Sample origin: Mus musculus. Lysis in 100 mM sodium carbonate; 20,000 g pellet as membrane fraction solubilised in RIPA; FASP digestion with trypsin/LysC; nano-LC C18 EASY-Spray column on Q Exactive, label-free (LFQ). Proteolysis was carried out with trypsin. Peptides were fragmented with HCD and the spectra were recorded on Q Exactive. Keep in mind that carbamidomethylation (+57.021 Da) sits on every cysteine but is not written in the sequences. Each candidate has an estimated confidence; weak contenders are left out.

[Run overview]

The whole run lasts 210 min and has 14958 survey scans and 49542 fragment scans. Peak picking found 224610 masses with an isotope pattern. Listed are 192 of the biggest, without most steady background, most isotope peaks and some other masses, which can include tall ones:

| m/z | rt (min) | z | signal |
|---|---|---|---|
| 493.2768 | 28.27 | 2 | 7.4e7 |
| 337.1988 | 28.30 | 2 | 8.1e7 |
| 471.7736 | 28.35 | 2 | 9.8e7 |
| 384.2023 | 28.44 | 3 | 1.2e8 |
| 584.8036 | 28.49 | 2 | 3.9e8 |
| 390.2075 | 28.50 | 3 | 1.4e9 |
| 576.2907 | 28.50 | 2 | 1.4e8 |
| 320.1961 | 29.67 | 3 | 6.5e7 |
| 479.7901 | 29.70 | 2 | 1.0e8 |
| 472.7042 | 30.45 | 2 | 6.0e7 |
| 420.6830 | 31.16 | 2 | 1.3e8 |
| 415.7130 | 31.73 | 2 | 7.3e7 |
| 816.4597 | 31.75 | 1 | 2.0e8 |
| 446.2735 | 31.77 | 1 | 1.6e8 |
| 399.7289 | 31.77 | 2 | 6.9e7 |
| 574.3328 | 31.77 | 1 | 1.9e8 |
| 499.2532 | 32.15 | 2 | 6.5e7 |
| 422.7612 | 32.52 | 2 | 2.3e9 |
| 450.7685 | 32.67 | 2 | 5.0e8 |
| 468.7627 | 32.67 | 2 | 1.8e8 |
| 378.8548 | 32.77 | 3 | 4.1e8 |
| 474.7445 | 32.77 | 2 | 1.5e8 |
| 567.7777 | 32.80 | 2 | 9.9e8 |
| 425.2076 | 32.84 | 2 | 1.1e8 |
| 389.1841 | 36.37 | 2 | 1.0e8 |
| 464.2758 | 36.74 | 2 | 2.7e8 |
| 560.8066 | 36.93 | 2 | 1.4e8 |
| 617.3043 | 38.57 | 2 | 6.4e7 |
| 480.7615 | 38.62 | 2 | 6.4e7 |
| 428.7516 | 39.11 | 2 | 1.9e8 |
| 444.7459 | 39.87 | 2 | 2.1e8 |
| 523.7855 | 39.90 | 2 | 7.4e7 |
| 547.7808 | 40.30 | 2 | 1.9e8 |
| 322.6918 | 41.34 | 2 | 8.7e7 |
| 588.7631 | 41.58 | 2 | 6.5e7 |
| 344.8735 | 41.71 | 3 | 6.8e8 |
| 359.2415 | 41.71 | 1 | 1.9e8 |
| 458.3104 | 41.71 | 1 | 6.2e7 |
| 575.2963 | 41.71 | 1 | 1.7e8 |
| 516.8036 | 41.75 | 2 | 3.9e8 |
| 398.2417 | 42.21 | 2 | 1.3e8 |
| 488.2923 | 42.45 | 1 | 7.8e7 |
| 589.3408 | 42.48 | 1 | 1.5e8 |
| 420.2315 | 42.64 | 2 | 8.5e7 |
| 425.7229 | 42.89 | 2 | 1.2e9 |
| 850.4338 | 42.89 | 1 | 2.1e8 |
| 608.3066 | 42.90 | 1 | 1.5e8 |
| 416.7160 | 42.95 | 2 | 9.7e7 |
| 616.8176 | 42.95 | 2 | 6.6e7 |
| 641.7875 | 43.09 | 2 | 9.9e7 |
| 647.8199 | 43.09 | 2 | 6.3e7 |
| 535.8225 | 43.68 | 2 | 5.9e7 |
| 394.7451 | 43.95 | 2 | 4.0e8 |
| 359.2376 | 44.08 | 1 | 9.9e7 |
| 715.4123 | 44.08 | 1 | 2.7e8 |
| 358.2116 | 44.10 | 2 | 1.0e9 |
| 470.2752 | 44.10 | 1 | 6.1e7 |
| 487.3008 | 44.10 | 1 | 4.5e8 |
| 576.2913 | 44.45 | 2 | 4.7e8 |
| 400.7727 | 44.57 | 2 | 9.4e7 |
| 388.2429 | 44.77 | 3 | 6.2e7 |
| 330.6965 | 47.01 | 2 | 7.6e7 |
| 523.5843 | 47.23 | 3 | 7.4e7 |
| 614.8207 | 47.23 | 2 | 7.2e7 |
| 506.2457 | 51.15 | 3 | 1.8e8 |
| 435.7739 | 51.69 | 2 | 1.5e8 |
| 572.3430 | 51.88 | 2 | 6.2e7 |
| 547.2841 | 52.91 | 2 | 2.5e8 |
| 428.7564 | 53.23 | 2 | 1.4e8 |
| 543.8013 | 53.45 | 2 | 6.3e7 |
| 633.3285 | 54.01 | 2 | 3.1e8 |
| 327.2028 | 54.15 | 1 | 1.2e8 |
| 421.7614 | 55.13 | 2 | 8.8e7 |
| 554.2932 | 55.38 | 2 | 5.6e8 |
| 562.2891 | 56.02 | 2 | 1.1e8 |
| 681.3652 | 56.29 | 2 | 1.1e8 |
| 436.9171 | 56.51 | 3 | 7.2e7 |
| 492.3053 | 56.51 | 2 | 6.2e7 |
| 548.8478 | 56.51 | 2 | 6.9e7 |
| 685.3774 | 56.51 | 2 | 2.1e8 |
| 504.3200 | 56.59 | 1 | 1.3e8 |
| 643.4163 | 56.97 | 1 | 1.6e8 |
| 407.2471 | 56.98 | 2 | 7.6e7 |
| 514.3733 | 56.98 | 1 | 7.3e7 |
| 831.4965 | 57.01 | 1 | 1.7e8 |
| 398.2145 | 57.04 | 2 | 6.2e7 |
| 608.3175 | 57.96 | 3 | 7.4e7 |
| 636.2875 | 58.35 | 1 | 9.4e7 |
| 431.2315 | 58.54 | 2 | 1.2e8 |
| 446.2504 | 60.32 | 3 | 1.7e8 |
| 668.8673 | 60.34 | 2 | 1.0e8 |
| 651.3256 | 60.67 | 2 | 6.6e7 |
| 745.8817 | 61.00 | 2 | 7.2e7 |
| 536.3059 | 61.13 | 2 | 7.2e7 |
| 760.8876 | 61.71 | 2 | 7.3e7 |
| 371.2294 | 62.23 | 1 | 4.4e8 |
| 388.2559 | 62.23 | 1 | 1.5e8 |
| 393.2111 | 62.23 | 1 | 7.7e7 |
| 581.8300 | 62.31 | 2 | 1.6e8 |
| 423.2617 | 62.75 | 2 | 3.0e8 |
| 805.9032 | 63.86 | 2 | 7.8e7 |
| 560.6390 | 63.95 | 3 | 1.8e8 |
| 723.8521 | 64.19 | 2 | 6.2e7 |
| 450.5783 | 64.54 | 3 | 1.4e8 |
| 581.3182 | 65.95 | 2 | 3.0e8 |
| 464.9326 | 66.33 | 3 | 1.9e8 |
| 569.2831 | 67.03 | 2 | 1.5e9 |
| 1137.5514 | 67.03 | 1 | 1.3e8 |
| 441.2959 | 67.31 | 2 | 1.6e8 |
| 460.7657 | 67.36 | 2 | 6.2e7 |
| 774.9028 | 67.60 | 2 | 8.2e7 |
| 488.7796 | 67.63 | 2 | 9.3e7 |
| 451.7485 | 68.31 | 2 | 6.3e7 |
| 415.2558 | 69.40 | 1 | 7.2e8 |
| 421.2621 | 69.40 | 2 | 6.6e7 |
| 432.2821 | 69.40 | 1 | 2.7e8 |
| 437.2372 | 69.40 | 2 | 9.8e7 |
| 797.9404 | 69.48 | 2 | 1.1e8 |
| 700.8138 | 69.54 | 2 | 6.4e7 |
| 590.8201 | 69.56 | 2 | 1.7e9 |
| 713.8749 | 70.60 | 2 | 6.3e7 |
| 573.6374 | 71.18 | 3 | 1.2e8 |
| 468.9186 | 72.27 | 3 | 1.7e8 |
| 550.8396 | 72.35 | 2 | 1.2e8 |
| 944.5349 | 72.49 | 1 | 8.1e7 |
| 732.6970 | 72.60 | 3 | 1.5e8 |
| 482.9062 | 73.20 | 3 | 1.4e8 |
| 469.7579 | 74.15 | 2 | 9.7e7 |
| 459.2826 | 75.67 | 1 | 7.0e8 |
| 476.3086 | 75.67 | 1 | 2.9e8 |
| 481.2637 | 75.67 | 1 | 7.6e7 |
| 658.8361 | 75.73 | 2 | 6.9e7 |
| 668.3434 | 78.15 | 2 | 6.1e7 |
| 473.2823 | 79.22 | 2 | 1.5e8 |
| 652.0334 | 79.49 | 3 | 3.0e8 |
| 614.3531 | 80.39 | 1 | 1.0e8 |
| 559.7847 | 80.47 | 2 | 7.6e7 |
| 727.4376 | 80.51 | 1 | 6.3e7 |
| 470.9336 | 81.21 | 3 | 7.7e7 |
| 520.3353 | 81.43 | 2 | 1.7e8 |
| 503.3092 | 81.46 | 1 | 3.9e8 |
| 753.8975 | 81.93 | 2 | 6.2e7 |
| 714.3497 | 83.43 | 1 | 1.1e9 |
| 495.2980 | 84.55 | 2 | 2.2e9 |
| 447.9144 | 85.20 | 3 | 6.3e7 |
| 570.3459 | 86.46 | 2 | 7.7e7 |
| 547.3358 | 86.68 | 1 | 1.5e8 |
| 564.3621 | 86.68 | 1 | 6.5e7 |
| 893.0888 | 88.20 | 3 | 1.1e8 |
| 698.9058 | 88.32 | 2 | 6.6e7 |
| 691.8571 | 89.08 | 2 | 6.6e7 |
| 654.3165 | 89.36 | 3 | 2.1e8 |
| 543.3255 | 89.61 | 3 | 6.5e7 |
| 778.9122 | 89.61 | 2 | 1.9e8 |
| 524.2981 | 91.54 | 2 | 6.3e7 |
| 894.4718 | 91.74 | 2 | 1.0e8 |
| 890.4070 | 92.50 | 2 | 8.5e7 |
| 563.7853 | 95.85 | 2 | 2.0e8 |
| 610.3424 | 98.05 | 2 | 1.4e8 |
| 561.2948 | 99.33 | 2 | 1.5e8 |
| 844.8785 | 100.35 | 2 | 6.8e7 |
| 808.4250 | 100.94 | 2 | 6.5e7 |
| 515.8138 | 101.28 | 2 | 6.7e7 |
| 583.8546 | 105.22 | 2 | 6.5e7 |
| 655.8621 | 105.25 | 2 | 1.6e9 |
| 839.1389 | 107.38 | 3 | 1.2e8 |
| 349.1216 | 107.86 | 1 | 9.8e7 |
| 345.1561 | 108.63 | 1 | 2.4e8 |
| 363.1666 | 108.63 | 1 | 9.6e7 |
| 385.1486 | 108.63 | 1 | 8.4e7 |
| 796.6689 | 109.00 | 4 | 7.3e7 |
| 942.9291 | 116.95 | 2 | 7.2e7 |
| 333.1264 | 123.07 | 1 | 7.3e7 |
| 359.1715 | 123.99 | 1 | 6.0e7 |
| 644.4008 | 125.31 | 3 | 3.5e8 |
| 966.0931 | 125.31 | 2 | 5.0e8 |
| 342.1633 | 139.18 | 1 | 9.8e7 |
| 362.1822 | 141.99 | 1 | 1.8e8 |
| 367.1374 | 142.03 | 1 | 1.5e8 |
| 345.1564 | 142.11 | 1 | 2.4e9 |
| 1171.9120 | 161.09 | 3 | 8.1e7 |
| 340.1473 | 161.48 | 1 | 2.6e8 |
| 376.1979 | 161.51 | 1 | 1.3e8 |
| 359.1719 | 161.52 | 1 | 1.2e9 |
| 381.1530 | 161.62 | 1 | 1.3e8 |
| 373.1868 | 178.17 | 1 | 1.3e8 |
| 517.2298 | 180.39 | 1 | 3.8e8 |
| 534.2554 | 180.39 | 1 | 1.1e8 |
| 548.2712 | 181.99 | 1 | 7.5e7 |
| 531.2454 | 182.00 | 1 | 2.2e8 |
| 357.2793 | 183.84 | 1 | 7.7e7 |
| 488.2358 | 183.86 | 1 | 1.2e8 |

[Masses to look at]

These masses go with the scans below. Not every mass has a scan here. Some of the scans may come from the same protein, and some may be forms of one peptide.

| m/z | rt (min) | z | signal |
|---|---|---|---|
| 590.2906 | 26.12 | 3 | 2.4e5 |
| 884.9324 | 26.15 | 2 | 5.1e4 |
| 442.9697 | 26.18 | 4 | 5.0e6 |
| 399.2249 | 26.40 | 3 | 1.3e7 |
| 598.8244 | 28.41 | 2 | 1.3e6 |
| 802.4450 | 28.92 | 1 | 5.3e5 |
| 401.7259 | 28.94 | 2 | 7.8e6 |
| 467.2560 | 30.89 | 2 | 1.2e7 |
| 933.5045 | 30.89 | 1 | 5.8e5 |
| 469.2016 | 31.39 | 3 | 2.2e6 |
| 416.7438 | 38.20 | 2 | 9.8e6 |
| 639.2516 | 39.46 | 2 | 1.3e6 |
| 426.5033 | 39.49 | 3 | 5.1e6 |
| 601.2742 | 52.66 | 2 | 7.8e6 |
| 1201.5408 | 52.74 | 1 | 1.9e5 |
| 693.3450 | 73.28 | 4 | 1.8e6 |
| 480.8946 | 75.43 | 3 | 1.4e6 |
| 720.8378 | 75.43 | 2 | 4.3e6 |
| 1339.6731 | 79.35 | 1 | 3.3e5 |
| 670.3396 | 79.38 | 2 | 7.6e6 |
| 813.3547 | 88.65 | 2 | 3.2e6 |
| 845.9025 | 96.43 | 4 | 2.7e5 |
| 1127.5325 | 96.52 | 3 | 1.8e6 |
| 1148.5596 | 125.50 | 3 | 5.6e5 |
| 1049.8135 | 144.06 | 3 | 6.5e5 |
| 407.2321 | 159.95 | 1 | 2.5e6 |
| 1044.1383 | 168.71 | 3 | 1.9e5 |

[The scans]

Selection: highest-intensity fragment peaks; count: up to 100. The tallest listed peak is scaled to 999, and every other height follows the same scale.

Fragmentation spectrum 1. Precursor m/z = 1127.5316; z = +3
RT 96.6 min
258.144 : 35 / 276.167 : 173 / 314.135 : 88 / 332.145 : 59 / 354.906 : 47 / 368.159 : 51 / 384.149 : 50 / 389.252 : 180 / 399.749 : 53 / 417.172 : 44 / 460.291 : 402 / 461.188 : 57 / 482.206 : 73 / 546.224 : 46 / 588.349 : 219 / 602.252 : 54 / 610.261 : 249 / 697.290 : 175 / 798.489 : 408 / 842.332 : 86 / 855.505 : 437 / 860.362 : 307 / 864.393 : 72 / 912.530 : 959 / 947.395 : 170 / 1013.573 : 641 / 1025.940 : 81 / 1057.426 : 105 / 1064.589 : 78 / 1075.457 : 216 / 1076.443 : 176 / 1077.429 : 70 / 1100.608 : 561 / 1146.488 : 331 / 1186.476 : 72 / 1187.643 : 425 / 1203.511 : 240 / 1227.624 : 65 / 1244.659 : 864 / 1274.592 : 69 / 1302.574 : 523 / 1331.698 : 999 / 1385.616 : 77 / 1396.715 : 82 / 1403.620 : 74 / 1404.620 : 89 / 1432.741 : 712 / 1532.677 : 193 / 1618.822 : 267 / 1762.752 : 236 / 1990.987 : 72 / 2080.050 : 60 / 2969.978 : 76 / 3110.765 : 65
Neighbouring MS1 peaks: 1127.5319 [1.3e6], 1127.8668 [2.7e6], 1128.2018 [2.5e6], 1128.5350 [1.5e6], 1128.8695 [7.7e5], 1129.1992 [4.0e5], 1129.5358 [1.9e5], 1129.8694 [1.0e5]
Top hit: TEHNQSYSQAGVTETEWTSGSSTGGPLQALTR
Estimated confidence: confident
Protein: Lamina-associated polypeptide 2, isoforms beta/delta/epsilon/gamma (Tmpo, Q61029)
Assigned peaks: y2 +TR at 276.167 | y3 +L at 389.252 | y4 +A at 460.291 | y5 +Q at 588.349 | y7 +PL at 798.489 | y7++ at 399.749 | y8 +G at 855.505 | y9 +G at 912.530 | y10 +T at 1013.573 | y11 +S at 1100.608 | y12 +S at 1187.643 | y13 +G at 1244.659 | y14 +S at 1331.698 | y15 +T at 1432.741 | y16 +W at 1618.822 | b3 +TEH at 368.159 | b4 +N at 482.206 | b5 +Q at 610.261 | b6 +S at 697.290 | b7 +Y at 860.362 | b8 +S at 947.395 | b9 +Q at 1075.457 | b10 +A at 1146.488 | b11 +G at 1203.511 | b11++ at 602.252 | b12 +V at 1302.574 | b13 +T at 1403.620 | b14 +E at 1532.677 | b16 +TE at 1762.752 | y13-NH3 at 1227.624 | b7-H2O at 842.332 | b9-H2O at 1057.426 | b11-NH3 at 1186.476 | b13-H2O at 1385.616 | int. GVT at 258.144 | int. TET-H2O at 314.135 | int. TET at 332.145 | int. TETE at 461.188 | int. ETEW at 546.224 | b13 isotope at 1404.620

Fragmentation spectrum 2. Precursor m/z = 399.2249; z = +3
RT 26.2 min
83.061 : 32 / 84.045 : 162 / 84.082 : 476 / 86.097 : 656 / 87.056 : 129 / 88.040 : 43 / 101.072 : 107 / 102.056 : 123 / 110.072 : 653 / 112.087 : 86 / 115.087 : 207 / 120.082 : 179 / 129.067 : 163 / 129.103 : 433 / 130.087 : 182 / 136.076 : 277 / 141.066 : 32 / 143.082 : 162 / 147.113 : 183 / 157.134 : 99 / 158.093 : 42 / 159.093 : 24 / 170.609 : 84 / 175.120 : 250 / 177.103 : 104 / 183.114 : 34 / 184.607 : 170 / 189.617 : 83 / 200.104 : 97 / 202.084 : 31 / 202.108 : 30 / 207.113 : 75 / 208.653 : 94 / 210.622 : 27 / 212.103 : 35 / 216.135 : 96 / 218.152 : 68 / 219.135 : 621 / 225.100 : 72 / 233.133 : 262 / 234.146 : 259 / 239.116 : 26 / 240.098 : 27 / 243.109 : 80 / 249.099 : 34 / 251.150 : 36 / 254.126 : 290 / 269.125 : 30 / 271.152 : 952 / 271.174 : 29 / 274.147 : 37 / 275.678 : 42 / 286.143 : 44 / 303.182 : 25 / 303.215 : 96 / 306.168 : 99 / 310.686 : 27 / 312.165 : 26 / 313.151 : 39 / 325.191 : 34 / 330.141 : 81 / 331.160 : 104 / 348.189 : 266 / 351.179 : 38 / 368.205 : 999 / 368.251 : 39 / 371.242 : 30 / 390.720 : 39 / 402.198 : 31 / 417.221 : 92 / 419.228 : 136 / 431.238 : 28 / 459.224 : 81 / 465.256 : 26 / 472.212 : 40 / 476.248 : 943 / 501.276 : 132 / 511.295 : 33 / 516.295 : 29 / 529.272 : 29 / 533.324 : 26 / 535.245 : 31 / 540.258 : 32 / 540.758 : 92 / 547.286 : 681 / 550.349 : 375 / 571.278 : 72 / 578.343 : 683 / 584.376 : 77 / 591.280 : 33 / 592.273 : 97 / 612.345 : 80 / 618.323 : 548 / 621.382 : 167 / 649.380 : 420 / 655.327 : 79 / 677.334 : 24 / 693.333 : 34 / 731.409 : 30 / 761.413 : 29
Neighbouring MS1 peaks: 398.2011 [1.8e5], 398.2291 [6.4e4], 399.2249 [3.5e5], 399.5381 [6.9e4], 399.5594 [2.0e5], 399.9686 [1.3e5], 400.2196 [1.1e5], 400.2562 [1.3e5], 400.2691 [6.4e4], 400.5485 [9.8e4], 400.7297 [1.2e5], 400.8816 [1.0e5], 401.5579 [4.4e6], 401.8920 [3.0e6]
Top hit: NRPPLAAGANSK
Estimated confidence: confident
Protein: Lamina-associated polypeptide 2, isoforms beta/delta/epsilon/gamma (Tmpo, Q61029)
Assigned peaks: y1 +K at 147.113 | y2 +S at 234.146 | y3 +N at 348.189 | y4 +A at 419.228 | y5 +G at 476.248 | y6 +A at 547.286 | y6++ at 274.147 | y7 +A at 618.323 | y8 +L at 731.409 | b2 +NR at 271.152 | b3 +P at 368.205 | b3++ at 184.607 | b4 +P at 465.256 | b4++ at 233.133 | b5 +L at 578.343 | b6 +A at 649.380 | b6++ at 325.191 | y1-H2O at 129.103 | y1-NH3 at 130.087 | y2-H2O at 216.135 | y3-NH3 at 331.160 | y4-NH3 at 402.198 | y5-NH3 at 459.224 | y6-H2O at 529.272 | b2-NH3 at 254.126 | b3-NH3 at 351.179 | a1 at 87.056 | a5 at 550.349 | a6 at 621.382 | int. AG-CO at 101.072 | int. AA-CO at 115.087 | int. AG at 129.067 | int. AA at 143.082 | int. AAG at 200.104 | int. NS at 202.084 | int. GAN at 243.109 | int. GANS at 330.141 | imm(K-NH3) at 84.082 | imm(L/I) at 86.097 | imm(R-NH3) at 112.087

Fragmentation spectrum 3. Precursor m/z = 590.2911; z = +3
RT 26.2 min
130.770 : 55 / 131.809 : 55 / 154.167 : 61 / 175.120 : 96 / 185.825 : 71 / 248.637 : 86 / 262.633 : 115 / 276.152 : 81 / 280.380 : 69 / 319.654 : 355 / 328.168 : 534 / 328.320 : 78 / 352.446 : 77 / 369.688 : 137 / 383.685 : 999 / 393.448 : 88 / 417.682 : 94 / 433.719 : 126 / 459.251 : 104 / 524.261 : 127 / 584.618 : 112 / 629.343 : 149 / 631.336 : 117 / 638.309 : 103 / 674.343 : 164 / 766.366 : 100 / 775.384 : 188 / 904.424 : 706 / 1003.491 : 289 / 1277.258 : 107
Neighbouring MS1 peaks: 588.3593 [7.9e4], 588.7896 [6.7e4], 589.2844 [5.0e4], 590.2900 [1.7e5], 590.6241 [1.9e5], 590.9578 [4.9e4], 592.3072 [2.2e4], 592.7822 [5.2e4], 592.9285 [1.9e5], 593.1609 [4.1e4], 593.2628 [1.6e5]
Top hit: RTEHNQVETSQHFR
Estimated confidence: confident
Protein: a variant or close relative of Lamina-associated polypeptide 2, isoforms beta/delta/epsilon/gamma (Tmpo, Q61029)
Assigned peaks: y1 +R at 175.120 | y3 +HF at 459.251 | y5 +SQ at 674.343 | y6 +T at 775.384 | y7 +E at 904.424 | y8 +V at 1003.491 | b4 at 524.261 | b4++ at 262.633 | b5 +N at 638.309 | b5++ at 319.654 | b6 +Q at 766.366 | b6++ at 383.685 | prec-NH3+++ at 584.618

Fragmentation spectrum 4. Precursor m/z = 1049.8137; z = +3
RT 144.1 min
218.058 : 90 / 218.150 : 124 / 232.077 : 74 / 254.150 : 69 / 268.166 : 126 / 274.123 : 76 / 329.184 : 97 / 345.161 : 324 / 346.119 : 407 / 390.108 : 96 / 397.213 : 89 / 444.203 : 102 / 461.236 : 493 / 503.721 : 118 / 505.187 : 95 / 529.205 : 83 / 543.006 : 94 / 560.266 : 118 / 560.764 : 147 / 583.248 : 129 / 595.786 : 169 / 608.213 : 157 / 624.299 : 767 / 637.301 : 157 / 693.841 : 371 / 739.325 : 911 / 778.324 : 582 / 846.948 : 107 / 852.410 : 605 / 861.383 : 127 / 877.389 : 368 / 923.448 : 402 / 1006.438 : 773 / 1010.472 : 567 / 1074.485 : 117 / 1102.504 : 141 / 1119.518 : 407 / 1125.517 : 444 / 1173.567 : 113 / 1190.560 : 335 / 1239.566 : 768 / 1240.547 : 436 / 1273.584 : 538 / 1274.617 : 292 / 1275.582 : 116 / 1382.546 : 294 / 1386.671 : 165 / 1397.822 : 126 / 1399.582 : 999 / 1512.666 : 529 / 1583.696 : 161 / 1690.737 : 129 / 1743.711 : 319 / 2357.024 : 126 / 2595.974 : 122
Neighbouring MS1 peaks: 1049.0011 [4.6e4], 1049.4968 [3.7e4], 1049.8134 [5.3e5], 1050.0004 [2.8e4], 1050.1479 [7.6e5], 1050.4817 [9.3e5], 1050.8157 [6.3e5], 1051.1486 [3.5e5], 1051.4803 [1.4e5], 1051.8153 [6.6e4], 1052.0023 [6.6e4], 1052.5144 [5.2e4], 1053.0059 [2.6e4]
Top hit: CGQFDGLVELATICALCNDSALDYNEAK
Estimated confidence: confident
Protein: Sarcoplasmic/endoplasmic reticulum calcium ATPase 3 (Atp2a3, Q64518)
Assigned peaks: y2 +AK at 218.150 | y4 +NE at 461.236 | y5 +Y at 624.299 | y6 +D at 739.325 | y7 +L at 852.410 | y8 +A at 923.448 | y9 +S at 1010.472 | y10 +D at 1125.517 | y11 +N at 1239.566 | y12 +C at 1399.582 | y13 +L at 1512.666 | y14 +A at 1583.696 | y15 +C at 1743.711 | b2 +CG at 218.058 | b3 +Q at 346.119 | b5 +FD at 608.213 | b7 +GL at 778.324 | b8 +V at 877.389 | b9 +E at 1006.438 | b10 +L at 1119.518 | b11 +A at 1190.560 | y3-H2O at 329.184 | y4-NH3 at 444.203 | y12-NH3 at 1382.546 | b10-NH3 at 1102.504 | b12-H2O at 1273.584 | b13-H2O at 1386.671 | int. CA at 232.077 | int. IC at 274.123 | int. ICA at 345.161 | int. CND at 390.108 | int. CALC at 505.187

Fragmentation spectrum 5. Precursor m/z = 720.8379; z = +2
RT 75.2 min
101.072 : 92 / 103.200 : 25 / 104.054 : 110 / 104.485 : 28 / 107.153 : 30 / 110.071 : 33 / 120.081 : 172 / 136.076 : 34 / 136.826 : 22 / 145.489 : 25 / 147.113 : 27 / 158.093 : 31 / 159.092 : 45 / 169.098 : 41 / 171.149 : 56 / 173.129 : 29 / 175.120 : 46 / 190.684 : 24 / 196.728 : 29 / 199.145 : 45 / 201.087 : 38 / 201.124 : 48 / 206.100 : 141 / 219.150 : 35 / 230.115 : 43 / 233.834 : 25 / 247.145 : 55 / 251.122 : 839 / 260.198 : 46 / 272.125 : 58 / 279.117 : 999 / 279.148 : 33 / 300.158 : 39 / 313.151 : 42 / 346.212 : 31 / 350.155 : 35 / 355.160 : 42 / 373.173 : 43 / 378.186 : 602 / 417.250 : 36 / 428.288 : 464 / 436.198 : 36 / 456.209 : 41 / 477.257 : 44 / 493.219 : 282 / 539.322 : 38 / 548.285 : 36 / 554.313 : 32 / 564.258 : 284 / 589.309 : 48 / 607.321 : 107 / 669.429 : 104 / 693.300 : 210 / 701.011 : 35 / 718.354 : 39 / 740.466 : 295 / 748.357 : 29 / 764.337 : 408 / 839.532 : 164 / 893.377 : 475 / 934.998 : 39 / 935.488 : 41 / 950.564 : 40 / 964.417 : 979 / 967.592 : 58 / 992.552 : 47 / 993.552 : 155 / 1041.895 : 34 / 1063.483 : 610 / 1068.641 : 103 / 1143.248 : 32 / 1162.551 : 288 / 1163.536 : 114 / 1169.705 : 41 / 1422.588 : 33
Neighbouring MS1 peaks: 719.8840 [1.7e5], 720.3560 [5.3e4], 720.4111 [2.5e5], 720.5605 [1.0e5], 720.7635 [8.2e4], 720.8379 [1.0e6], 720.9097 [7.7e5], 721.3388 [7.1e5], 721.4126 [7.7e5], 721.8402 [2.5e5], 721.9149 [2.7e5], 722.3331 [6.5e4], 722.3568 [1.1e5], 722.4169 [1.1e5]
Top hit: MFVVAEAEAGTCR
Estimated confidence: confident
Protein: Sarcoplasmic/endoplasmic reticulum calcium ATPase 3 (Atp2a3, Q64518)
Assigned peaks: y1 +R at 175.120 | y3 +TC at 436.198 | y4 +G at 493.219 | y5 +A at 564.258 | y6 +E at 693.300 | y7 +A at 764.337 | y8 +E at 893.377 | y9 +A at 964.417 | y10 +V at 1063.483 | y11 +V at 1162.551 | b2 +MF at 279.117 | b3 +V at 378.186 | b4 +V at 477.257 | b5 +A at 548.285 | y1-NH3 at 158.093 | a2 at 251.122 | int. VV-CO at 171.149 | int. VV at 199.145 | int. AE at 201.087 | int. FV-CO at 219.150 | int. AGT at 230.115 | int. FV at 247.145 | int. VAE at 300.158 | int. FVV at 346.212 | int. FVVA at 417.250 | imm(M) at 104.054 | imm(F) at 120.081
Another precursor seems to contribute: GDVTTQVALQPALK/2 at m/z 720.91, with y1 at 147.113 | y2 at 260.198 | b3 at 272.125 | b4 at 373.173 | y4 at 428.288 | y6 at 669.429 | y7 at 740.466 | y8 at 839.532 | y9 at 967.592 | y10 at 1068.641

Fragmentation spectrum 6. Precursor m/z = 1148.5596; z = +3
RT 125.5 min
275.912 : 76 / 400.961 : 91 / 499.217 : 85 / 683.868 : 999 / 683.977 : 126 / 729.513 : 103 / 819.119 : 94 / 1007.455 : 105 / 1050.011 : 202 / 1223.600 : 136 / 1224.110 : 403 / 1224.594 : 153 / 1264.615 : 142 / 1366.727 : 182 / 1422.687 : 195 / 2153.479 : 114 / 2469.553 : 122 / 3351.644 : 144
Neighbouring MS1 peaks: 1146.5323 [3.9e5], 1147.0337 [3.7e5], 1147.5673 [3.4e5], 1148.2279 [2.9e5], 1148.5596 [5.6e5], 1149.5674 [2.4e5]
Top hit: FVQ[+0.9840]YETDLTFVGCVGMLDPPRPEVAACITR at M+1
Estimated confidence: tentative
Also possible: FVQYETDLTFVGCVGMLDPPRPEVAACITR at M+2 (doubtful)
Either deamidation, or the instrument picked a heavier isotope.
Protein: Sarcoplasmic/endoplasmic reticulum calcium ATPase 3 (Atp2a3, Q64518), if the peptide is right
Assigned peaks, taking the likeliest candidate: y12 at 1366.727 | y12++ at 683.868 | y19++ at 1050.011 | y22++ +TFV at 1223.600 | y22++ isotope at 1224.110

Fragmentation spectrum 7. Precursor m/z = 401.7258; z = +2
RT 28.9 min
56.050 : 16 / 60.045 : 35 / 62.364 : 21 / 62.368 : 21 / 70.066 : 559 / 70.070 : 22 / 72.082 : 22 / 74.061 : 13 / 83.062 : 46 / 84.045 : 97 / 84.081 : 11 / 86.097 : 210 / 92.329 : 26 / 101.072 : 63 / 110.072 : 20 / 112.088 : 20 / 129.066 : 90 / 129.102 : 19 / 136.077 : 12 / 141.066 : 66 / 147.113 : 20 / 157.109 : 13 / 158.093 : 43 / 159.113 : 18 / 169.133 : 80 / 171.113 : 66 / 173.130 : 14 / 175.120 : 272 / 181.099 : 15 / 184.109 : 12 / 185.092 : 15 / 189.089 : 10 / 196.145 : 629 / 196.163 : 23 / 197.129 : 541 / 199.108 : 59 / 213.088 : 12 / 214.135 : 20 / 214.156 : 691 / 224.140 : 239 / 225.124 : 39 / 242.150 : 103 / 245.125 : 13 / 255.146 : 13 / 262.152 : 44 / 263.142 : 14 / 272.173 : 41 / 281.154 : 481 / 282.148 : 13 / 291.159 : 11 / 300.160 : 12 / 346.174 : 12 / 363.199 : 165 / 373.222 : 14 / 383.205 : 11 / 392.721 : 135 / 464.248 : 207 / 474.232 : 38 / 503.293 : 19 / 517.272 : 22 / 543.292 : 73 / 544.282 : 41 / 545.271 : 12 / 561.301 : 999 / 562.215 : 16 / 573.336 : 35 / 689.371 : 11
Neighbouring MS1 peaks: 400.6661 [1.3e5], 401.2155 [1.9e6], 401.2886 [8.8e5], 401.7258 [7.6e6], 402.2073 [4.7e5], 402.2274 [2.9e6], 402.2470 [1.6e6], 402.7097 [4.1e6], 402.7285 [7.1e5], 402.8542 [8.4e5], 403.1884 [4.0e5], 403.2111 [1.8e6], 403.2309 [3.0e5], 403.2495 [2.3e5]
Top hit: QLPTTSR
Estimated confidence: confident
Protein: a variant or close relative of Sarcoplasmic/endoplasmic reticulum calcium ATPase 3 (Atp2a3, Q64518)
Assigned peaks: y1 +R at 175.120 | y2 +S at 262.152 | y3 +T at 363.199 | y4 +T at 464.248 | y5 +P at 561.301 | y5++ at 281.154 | b2 +QL at 242.150 | y1-H2O at 157.109 | y1-NH3 at 158.093 | y2-NH3 at 245.125 | y3-NH3 at 346.174 | y5-H2O at 543.292 | b2-H2O at 224.140 | b2-NH3 at 225.124 | a1 at 101.072 | a2 at 214.156 | prec-H2O++ at 392.721 | int. PT-CO at 171.113 | int. PT-H2O at 181.099 | int. TS at 189.089 | int. PT at 199.108 | imm(S) at 60.045 | imm(P) at 70.066 | imm(T) at 74.061 | imm(Q-NH3) at 84.045 | imm(L/I) at 86.097 | imm(R-NH3) at 112.088

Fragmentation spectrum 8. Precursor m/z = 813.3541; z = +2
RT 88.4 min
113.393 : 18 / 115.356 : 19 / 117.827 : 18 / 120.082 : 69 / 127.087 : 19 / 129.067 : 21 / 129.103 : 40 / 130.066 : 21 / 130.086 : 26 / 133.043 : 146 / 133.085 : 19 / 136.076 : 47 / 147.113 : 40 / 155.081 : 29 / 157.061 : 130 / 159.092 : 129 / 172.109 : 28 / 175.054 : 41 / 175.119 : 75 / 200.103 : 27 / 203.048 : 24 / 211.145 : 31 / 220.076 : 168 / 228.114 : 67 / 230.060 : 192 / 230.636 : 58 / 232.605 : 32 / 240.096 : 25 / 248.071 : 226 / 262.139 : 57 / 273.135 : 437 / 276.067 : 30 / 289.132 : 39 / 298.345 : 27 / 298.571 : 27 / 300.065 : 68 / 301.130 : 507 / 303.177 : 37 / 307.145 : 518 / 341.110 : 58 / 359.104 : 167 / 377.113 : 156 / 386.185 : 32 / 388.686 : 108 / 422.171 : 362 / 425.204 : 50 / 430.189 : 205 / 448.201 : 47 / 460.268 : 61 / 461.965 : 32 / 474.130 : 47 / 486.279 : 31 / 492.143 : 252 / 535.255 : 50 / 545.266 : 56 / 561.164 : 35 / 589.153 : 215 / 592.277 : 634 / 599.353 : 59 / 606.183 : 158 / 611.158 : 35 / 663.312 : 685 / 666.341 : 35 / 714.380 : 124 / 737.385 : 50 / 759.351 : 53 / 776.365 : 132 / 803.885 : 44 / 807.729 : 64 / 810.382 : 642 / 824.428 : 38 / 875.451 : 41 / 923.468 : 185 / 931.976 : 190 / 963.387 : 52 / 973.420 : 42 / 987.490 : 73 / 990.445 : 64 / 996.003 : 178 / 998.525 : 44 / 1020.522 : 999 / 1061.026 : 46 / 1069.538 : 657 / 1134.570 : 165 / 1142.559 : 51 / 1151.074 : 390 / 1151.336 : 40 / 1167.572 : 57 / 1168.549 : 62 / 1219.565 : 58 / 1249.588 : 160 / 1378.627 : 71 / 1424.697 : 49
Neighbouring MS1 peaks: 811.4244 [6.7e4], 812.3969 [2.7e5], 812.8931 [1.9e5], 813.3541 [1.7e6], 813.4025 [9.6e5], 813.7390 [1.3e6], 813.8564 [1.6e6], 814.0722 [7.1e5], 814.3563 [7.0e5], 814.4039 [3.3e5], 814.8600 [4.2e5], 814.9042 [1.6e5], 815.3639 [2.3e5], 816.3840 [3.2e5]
Top hit: CSEDNPLFAGIDCK
Estimated confidence: confident
Protein: Sarcoplasmic/endoplasmic reticulum calcium ATPase 3 (Atp2a3, Q64518)
Assigned peaks: y1 +K at 147.113 | y2 +C at 307.145 | y3 +D at 422.171 | y4 +I at 535.255 | y5 +G at 592.277 | y6 +A at 663.312 | y7 +F at 810.382 | y8 +L at 923.468 | y9 +P at 1020.522 | y10 +N at 1134.570 | y11 +D at 1249.588 | y12 +E at 1378.627 | b2 +CS at 248.071 | b3 +E at 377.113 | b4 +D at 492.143 | b5 +N at 606.183 | b8 +PLF at 963.387 | y1-H2O at 129.103 | y1-NH3 at 130.086 | y2-H2O at 289.132 | b2-H2O at 230.060 | b3-H2O at 359.104 | b4-H2O at 474.130 | b5-NH3 at 589.153 | a1 at 133.043 | a2 at 220.076 | int. AG at 129.067 | int. PL at 211.145 | int. DC at 276.067 | int. PLFAGI at 599.353 | imm(F) at 120.082

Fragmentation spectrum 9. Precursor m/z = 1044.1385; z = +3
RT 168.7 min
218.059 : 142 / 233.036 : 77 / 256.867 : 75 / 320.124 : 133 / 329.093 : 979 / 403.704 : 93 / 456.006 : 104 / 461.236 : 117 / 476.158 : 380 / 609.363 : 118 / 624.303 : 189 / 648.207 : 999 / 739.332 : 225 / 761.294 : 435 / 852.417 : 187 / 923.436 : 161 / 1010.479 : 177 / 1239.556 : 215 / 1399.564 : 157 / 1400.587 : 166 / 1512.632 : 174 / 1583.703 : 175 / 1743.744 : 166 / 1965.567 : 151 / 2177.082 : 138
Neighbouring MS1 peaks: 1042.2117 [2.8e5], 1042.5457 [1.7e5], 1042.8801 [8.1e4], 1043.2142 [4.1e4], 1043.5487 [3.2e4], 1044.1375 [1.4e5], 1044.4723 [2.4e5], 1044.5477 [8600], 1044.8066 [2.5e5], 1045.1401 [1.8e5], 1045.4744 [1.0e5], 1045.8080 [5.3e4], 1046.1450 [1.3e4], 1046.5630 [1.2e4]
Relative to scan 4, this peptide measures about 17.03 Da lighter. Shared peaks include scan 4's y6, y7, y8, y9, y11, y12, y14 and y15. Moved by the same mass: scan 4's b3 to 329.093, b7 to 761.294.
Top hit: CGQ[-17.0265]FDGLVELATICALCNDSALDYNEAK
Estimated confidence: leaning
Protein: Sarcoplasmic/endoplasmic reticulum calcium ATPase 3 (Atp2a3, Q64518), if the peptide is right
Assigned peaks: y4 at 461.236 | y5 +Y at 624.303 | y6 +D at 739.332 | y7 +L at 852.417 | y8 +A at 923.436 | y9 +S at 1010.479 | y11 +ND at 1239.556 | y12 +C at 1399.564 | y14 +AL at 1583.703 | y15 +C at 1743.744 | b2 +CG at 218.059 | b3 +Q[-17.0265] at 329.093 | b4 +F at 476.158 | b6 +DG at 648.207 | b7 +L at 761.294 | int. FDG at 320.124

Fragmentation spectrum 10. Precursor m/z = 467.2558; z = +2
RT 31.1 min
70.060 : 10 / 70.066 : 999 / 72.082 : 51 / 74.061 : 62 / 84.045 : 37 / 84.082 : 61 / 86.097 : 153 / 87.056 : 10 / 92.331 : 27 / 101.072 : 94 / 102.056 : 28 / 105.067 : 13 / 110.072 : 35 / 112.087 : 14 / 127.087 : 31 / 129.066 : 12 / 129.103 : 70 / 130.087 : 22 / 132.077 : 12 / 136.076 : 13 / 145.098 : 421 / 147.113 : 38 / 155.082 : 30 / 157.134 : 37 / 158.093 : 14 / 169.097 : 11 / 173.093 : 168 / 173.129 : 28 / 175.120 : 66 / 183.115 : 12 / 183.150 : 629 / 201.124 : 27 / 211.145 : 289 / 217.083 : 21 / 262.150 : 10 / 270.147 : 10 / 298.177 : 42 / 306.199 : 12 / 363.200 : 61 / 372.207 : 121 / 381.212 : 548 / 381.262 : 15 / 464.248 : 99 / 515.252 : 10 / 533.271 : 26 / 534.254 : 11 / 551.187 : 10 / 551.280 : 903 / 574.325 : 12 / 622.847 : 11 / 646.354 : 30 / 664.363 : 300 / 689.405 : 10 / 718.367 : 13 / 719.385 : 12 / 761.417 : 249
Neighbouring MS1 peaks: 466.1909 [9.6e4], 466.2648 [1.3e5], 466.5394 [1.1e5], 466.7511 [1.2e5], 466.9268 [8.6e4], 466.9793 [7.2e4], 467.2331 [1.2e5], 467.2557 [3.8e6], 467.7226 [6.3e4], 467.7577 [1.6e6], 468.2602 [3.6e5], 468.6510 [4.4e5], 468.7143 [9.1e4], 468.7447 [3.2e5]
Top hit: TAPLSTTSR
Estimated confidence: confident
Protein: Sarcoplasmic/endoplasmic reticulum calcium ATPase 3 (Atp2a3, Q64518)
Assigned peaks: y1 +R at 175.120 | y2 +S at 262.150 | y3 +T at 363.200 | y4 +T at 464.248 | y5 +S at 551.280 | y6 +L at 664.363 | y7 +P at 761.417 | y7++ at 381.212 | b2 +TA at 173.093 | b3 +P at 270.147 | y1-NH3 at 158.093 | y5-H2O at 533.271 | y5-NH3 at 534.254 | y6-H2O at 646.354 | y7-H2O++ at 372.207 | b2-H2O at 155.082 | a1 at 74.061 | a2 at 145.098 | int. AP at 169.097 | int. LS-CO at 173.129 | int. LS-H2O at 183.115 | int. PL-CO at 183.150 | int. LS at 201.124 | int. PL at 211.145 | int. PLS at 298.177 | imm(P) at 70.066 | imm(L/I) at 86.097 | imm(R-NH3) at 112.087

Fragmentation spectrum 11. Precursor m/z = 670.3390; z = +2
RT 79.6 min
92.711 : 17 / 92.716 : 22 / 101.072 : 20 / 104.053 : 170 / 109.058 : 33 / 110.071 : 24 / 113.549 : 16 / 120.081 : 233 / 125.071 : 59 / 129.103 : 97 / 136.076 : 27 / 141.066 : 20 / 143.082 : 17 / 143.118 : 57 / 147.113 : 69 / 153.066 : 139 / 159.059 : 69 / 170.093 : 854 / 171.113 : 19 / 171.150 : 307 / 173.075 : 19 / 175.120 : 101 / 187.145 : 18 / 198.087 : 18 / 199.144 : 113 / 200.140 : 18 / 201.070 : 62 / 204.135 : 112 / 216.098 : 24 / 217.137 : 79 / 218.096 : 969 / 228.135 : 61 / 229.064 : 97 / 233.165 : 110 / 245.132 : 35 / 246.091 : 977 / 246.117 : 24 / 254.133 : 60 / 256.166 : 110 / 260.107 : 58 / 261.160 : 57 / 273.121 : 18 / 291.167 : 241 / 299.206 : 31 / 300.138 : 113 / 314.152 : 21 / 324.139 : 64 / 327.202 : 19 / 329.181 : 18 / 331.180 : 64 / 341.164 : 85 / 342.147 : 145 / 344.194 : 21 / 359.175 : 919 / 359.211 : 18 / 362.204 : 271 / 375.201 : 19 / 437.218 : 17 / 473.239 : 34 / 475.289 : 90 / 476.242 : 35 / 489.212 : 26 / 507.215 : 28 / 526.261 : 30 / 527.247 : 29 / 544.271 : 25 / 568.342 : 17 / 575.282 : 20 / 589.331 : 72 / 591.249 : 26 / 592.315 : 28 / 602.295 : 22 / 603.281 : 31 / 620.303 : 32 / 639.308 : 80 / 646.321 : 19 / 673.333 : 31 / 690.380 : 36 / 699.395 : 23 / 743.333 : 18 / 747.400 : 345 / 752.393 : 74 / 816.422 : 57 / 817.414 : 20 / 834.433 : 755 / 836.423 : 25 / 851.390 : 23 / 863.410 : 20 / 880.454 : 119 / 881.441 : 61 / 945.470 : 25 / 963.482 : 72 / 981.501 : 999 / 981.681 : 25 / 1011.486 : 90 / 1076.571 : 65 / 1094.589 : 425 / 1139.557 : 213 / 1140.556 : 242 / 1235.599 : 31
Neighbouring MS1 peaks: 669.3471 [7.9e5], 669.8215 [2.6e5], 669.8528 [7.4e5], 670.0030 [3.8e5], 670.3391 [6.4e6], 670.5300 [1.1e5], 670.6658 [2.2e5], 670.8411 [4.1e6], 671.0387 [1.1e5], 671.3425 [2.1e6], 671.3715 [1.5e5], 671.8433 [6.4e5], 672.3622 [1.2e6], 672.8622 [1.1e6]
Top hit: NMLFSGTNIASGK
Estimated confidence: confident
Protein: Sarcoplasmic/endoplasmic reticulum calcium ATPase 3 (Atp2a3, Q64518)
Assigned peaks: y1 +K at 147.113 | y2 +G at 204.135 | y3 +S at 291.167 | y4 +A at 362.204 | y5 +I at 475.289 | y6 +N at 589.331 | y7 +T at 690.380 | y8 +G at 747.400 | y9 +S at 834.433 | y10 +F at 981.501 | y11 +L at 1094.589 | b2 +NM at 246.091 | b3 +L at 359.175 | y1-H2O at 129.103 | y4-H2O at 344.194 | y9-H2O at 816.422 | y9-NH3 at 817.414 | y11-H2O at 1076.571 | b2-NH3 at 229.064 | b3-H2O at 341.164 | b3-NH3 at 342.147 | a2 at 218.096 | a3 at 331.180 | int. TN-H2O at 198.087 | int. NI-CO at 200.140 | int. TN at 216.098 | int. ML-CO at 217.137 | int. NI at 228.135 | int. LF-CO at 233.165 | int. ML at 245.132 | int. LF at 261.160 | int. GTN at 273.121 | int. TNI at 329.181 | imm(M) at 104.053 | imm(F) at 120.081
Another precursor seems to contribute: VVGAMQLYSVDR/2 at m/z 669.35, with y1 at 175.120 | b2 at 199.144 | b3 at 256.166 | b4 at 327.202 | y5 at 639.308 | y6 at 752.393 | y7 at 880.454 | y10 at 1139.557

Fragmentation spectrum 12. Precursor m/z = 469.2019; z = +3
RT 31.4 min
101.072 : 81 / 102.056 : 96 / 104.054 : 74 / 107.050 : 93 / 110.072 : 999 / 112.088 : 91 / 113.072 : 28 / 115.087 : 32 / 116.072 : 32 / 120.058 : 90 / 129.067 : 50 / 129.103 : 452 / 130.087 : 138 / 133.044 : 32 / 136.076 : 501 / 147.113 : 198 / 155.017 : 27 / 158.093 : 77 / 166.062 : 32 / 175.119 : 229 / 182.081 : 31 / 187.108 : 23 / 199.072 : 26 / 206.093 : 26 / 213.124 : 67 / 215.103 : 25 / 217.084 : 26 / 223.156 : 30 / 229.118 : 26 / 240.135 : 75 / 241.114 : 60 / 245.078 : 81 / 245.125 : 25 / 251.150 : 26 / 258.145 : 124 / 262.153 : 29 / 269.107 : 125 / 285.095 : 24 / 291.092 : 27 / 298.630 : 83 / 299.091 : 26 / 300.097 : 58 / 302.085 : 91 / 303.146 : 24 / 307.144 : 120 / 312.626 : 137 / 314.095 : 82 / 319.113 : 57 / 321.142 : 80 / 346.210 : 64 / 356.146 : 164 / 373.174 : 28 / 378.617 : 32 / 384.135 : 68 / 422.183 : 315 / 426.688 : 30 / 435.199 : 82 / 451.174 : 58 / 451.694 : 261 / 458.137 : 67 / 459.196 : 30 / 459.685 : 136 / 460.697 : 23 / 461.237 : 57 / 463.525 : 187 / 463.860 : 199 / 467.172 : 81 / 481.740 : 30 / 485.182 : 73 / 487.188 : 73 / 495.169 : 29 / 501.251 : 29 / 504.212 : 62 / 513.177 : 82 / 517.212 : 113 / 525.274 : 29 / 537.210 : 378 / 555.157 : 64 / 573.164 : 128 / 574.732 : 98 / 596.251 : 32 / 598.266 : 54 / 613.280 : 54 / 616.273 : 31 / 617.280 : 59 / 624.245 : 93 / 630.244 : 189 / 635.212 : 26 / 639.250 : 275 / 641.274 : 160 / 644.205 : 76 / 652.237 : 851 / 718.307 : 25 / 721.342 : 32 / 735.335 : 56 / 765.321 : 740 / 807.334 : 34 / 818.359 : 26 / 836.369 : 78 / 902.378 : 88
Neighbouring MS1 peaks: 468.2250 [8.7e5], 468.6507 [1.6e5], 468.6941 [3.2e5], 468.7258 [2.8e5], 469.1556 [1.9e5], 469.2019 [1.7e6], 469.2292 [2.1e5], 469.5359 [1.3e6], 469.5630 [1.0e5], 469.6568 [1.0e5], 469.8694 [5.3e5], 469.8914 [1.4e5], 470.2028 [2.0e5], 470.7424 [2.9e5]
Top hit: KEDMHLDDCSR
Estimated confidence: confident
Protein: Sarcoplasmic/endoplasmic reticulum calcium ATPase 3 (Atp2a3, Q64518)
Assigned peaks: y1 +R at 175.119 | y2 +S at 262.153 | y3 +C at 422.183 | y4 +D at 537.210 | y4++ at 269.107 | y5 +D at 652.237 | y6 +L at 765.321 | y7 +H at 902.378 | y7++ at 451.694 | y8++ +M at 517.212 | y9++ +D at 574.732 | y10++ +E at 639.250 | b2 +KE at 258.145 | b3 +D at 373.174 | b4 +M at 504.212 | b5 +H at 641.274 | b5++ at 321.142 | b7++ +LD at 435.199 | y1-NH3 at 158.093 | y2-NH3 at 245.125 | y5-NH3 at 635.212 | y10-H2O++ at 630.244 | b2-H2O at 240.135 | b2-NH3 at 241.114 | b3-NH3 at 356.146 | b4-NH3 at 487.188 | b5-NH3 at 624.245 | b5-NH3++ at 312.626 | b7-NH3++ at 426.688 | a5 at 613.280 | prec-NH3+++ at 463.525 | int. ED-CO at 217.084 | int. HL-CO at 223.156 | int. LD at 229.118 | int. ED at 245.078 | int. HL at 251.150 | int. DMH at 384.135 | int. EDMH at 513.177 | imm(E) at 102.056 | imm(M) at 104.054 | imm(H) at 110.072 | imm(R-NH3) at 112.088 | imm(C(cam)) at 133.044 | prec-NH3+++ isotope at 463.860

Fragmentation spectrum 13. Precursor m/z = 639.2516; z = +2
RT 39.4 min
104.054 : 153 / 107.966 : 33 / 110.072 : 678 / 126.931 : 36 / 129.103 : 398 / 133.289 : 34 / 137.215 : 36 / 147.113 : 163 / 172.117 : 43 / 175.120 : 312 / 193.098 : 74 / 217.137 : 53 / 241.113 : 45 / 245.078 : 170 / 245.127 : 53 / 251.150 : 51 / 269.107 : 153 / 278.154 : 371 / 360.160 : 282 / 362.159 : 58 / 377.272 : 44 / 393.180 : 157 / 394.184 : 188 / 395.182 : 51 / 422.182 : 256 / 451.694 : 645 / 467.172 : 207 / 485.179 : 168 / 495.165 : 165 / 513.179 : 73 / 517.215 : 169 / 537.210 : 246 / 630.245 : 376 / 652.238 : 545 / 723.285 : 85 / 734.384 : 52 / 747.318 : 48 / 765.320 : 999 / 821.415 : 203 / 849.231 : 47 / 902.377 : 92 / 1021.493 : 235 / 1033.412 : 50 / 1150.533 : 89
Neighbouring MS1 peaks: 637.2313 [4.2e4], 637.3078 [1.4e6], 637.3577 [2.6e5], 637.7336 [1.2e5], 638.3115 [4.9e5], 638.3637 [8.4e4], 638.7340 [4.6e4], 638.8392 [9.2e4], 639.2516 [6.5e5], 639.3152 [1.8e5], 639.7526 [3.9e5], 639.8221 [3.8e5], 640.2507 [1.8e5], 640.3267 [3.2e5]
Relative to scan 12, the neutral mass is about 128.10 Da lighter. Shared peaks include scan 12's y1, y3, y4, y5, y6, y7, y7++ and y8++. Moved by the same mass: that scan's b3 to 245.078 (b2 here), b5 to 513.179 (b4 here).
Top hit: EDMHLDDCSR
Estimated confidence: confident
Protein: Sarcoplasmic/endoplasmic reticulum calcium ATPase 3 (Atp2a3, Q64518)
Assigned peaks: y1 +R at 175.120 | y3 +CS at 422.182 | y4 +D at 537.210 | y5 +D at 652.238 | y6 +L at 765.320 | y7 +H at 902.377 | y7++ at 451.694 | y8++ +M at 517.215 | b2 +ED at 245.078 | b4 +MH at 513.179 | y2-NH3 at 245.127 | y6-H2O at 747.318 | b4-H2O at 495.165 | b6-H2O at 723.285 | a4 at 485.179 | prec-H2O++ at 630.245 | int. MH-CO at 241.113 | int. HL at 251.150 | int. MH at 269.107 | imm(M) at 104.054 | imm(H) at 110.072

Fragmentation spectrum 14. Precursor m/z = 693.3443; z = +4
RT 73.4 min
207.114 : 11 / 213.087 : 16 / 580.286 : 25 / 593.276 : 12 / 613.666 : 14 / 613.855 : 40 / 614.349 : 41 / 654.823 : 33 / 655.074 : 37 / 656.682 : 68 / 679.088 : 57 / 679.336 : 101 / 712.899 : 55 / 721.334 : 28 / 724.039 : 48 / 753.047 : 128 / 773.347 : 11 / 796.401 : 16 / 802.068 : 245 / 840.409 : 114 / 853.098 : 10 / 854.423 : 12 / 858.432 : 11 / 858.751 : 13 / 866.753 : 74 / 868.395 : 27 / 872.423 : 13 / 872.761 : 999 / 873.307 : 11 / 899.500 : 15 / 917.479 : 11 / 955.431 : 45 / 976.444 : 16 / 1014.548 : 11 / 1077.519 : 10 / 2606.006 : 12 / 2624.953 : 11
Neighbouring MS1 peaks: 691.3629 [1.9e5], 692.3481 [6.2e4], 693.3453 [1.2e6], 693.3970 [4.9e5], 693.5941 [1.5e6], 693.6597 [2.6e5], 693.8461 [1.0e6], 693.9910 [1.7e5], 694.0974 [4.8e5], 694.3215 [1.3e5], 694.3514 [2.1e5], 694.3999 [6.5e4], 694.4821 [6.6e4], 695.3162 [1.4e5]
Top hit: GPPDFSSDEEREPTPVLGSGASVGR[+14.0157]GR
Estimated confidence: doubtful
Protein: Lamina-associated polypeptide 2, isoforms beta/delta/epsilon/gamma (Tmpo, Q61029), if the peptide is right
Assigned peaks: y10 at 917.479 | y13++ +PVL at 613.855 | y15++ +PT at 712.899 | y18+++ +ERE at 613.666 | y19+++ +E at 656.682 | y21+++ +SD at 724.039 | y22+++ +S at 753.047 | y23+++ +F at 802.068 | y24+++ +D at 840.409 | y25+++ +P at 872.761 | y25++++ at 654.823 | y26++++ +P at 679.088 | int. PD at 213.087 | y25++++ isotope at 655.074 | y26++++ isotope at 679.336

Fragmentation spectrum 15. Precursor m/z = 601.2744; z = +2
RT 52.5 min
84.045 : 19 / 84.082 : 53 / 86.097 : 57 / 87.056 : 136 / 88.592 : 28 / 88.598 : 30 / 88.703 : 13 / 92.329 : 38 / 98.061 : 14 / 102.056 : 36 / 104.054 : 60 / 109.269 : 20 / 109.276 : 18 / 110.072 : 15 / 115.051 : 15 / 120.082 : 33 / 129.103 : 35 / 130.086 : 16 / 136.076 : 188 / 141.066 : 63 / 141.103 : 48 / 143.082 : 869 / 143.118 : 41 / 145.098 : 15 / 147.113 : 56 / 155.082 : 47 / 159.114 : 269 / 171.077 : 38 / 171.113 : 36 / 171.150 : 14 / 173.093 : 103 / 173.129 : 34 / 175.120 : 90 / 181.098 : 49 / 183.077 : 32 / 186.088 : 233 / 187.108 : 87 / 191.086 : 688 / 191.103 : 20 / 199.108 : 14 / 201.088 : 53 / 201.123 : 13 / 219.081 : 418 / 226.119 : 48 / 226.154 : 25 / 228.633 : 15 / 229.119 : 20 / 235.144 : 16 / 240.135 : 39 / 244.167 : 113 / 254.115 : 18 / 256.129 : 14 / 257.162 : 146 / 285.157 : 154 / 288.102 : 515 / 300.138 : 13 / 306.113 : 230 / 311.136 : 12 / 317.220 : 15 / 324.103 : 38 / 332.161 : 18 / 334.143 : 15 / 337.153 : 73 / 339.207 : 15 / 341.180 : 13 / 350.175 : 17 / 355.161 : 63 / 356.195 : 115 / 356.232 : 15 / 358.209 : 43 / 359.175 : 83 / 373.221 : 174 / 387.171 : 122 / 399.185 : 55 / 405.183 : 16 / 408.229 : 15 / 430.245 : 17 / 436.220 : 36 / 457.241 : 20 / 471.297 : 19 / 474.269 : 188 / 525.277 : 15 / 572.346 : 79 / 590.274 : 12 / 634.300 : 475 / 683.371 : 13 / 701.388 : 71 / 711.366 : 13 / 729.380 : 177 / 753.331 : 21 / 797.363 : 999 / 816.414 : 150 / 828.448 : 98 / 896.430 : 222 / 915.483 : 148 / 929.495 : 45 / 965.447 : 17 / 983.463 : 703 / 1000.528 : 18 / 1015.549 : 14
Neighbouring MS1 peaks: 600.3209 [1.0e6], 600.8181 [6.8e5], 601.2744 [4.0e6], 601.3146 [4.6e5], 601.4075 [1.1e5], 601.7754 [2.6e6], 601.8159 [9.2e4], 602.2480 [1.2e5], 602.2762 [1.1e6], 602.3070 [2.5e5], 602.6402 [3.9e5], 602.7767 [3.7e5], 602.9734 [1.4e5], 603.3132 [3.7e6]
Top hit: SMSVYCTPTR
Estimated confidence: confident
Protein: Sarcoplasmic/endoplasmic reticulum calcium ATPase 3 (Atp2a3, Q64518)
Assigned peaks: y1 +R at 175.120 | y3 +PT at 373.221 | y4 +T at 474.269 | y5 +C at 634.300 | y6 +Y at 797.363 | y6++ at 399.185 | y7 +V at 896.430 | y8 +S at 983.463 | b2 +SM at 219.081 | b3 +S at 306.113 | b4 +V at 405.183 | y3-NH3 at 356.195 | y4-NH3 at 457.241 | y8-H2O at 965.447 | b3-H2O at 288.102 | b4-H2O at 387.171 | a2 at 191.086 | int. SV-CO at 159.114 | int. TP-CO at 171.113 | int. TP-H2O at 181.098 | int. SV at 187.108 | int. TP at 199.108 | int. YC at 324.103 | int. SVY-H2O at 332.161 | int. SVY at 350.175 | imm(M) at 104.054 | imm(Y) at 136.076
Another precursor seems to contribute: GGAVVDEGPTGIK/2 at m/z 600.32, with b2 at 115.051 | y1 at 147.113 | b3 at 186.088 | b4 at 285.157 | y3 at 317.220 | y6 at 572.346 | y7 at 701.388 | y8 at 816.414 | y9 at 915.483

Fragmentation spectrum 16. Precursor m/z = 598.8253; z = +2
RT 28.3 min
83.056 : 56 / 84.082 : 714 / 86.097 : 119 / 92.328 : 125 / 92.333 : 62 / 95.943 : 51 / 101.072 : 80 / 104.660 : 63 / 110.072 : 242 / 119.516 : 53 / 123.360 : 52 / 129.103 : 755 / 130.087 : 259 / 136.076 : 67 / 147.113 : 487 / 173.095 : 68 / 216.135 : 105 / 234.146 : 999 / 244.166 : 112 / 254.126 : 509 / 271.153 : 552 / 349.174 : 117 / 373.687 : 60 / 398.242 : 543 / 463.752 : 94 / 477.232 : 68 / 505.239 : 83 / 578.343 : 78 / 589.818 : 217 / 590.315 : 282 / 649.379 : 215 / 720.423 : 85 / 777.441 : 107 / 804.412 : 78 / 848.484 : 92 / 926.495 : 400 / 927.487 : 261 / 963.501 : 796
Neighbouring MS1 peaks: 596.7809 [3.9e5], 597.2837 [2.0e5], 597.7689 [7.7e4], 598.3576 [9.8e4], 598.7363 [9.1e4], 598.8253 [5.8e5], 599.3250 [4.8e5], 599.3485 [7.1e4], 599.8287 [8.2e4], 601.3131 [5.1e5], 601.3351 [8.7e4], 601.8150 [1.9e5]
Relative to scan 2, this peptide measures about 0.98 Da heavier. The peaks in common include that scan's b2, b5, b6, y1 and y2. Shifted by that mass: scan 2's y3 to 349.174, y5 to 477.232.
Top hit: NRPPLAAGAN[+0.9840]SK
Estimated confidence: confident
Protein: Lamina-associated polypeptide 2, isoforms beta/delta/epsilon/gamma (Tmpo, Q61029)
Assigned peaks: y1 +K at 147.113 | y2 +S at 234.146 | y3 +N[+0.9840] at 349.174 | y5 +GA at 477.232 | y10 at 926.495 | y10++ at 463.752 | b2 +NR at 271.153 | b5 +PPL at 578.343 | b6 +A at 649.379 | b7 +A at 720.423 | b8 +G at 777.441 | b9 +A at 848.484 | b10 +N[+0.9840] at 963.501 | y1-H2O at 129.103 | y1-NH3 at 130.087 | y2-H2O at 216.135 | b2-NH3 at 254.126 | prec-H2O++ at 589.818 | prec-NH3++ at 590.315 | imm(K-NH3) at 84.082 | imm(L/I) at 86.097

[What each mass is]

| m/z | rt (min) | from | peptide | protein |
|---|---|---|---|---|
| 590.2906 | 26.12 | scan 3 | RTEHNQVETSQHFR | a variant or close relative of Tmpo |
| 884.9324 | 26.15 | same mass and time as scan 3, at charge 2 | RTEHNQVETSQHFR | a variant or close relative of Tmpo |
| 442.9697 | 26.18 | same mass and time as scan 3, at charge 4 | RTEHNQVETSQHFR | a variant or close relative of Tmpo |
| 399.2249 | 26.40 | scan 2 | NRPPLAAGANSK | Tmpo |
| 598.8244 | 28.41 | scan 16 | NRPPLAAGAN[+0.9840]SK | Tmpo |
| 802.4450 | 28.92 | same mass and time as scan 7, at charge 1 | QLPTTSR | a variant or close relative of Atp2a3 |
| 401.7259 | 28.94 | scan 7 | QLPTTSR | a variant or close relative of Atp2a3 |
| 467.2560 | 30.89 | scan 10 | TAPLSTTSR | Atp2a3 |
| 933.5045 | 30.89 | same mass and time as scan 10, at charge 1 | TAPLSTTSR | Atp2a3 |
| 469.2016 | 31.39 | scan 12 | KEDMHLDDCSR | Atp2a3 |
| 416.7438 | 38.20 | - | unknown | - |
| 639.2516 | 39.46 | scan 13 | EDMHLDDCSR | Atp2a3 |
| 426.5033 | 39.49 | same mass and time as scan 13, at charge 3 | EDMHLDDCSR | Atp2a3 |
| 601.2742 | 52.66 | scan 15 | SMSVYCTPTR | Atp2a3 |
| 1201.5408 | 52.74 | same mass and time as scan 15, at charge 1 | SMSVYCTPTR | Atp2a3 |
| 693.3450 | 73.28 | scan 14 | GPPDFSSDEEREPTPVLGSGASVGR[+14.0157]GR (only a guess) | Tmpo, if the peptide is right |
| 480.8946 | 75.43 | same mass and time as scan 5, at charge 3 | MFVVAEAEAGTCR | Atp2a3 |
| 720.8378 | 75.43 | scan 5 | MFVVAEAEAGTCR | Atp2a3 |
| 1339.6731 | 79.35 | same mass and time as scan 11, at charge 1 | NMLFSGTNIASGK | Atp2a3 |
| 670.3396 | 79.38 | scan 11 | NMLFSGTNIASGK | Atp2a3 |
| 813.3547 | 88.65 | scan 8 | CSEDNPLFAGIDCK | Atp2a3 |
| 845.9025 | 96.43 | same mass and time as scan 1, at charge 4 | TEHNQSYSQAGVTETEWTSGSSTGGPLQALTR | Tmpo |
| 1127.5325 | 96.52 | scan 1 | TEHNQSYSQAGVTETEWTSGSSTGGPLQALTR | Tmpo |
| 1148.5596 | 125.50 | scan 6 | FVQ[+0.9840]YETDLTFVGCVGMLDPPRPEVAACITR at M+1 (only a guess) | Atp2a3, if the peptide is right |
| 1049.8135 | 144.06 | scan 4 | CGQFDGLVELATICALCNDSALDYNEAK | Atp2a3 |
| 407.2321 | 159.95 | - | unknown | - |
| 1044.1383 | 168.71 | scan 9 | CGQ[-17.0265]FDGLVELATICALCNDSALDYNEAK (uncertain) | Atp2a3, if the peptide is right |

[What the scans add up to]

- Scans 1, 2, 3 and 16: 3 peptides of Lamina-associated polypeptide 2, isoforms beta/delta/epsilon/gamma (Tmpo, Q61029) or of its close relatives. Scan 14 may belong here too.
- Scans 4, 5, 7, 8, 10, 11, 12, 13 and 15: 9 peptides of Sarcoplasmic/endoplasmic reticulum calcium ATPase 3 (Atp2a3, Q64518) or of its close relatives. Scans 6 and 9 may belong here too.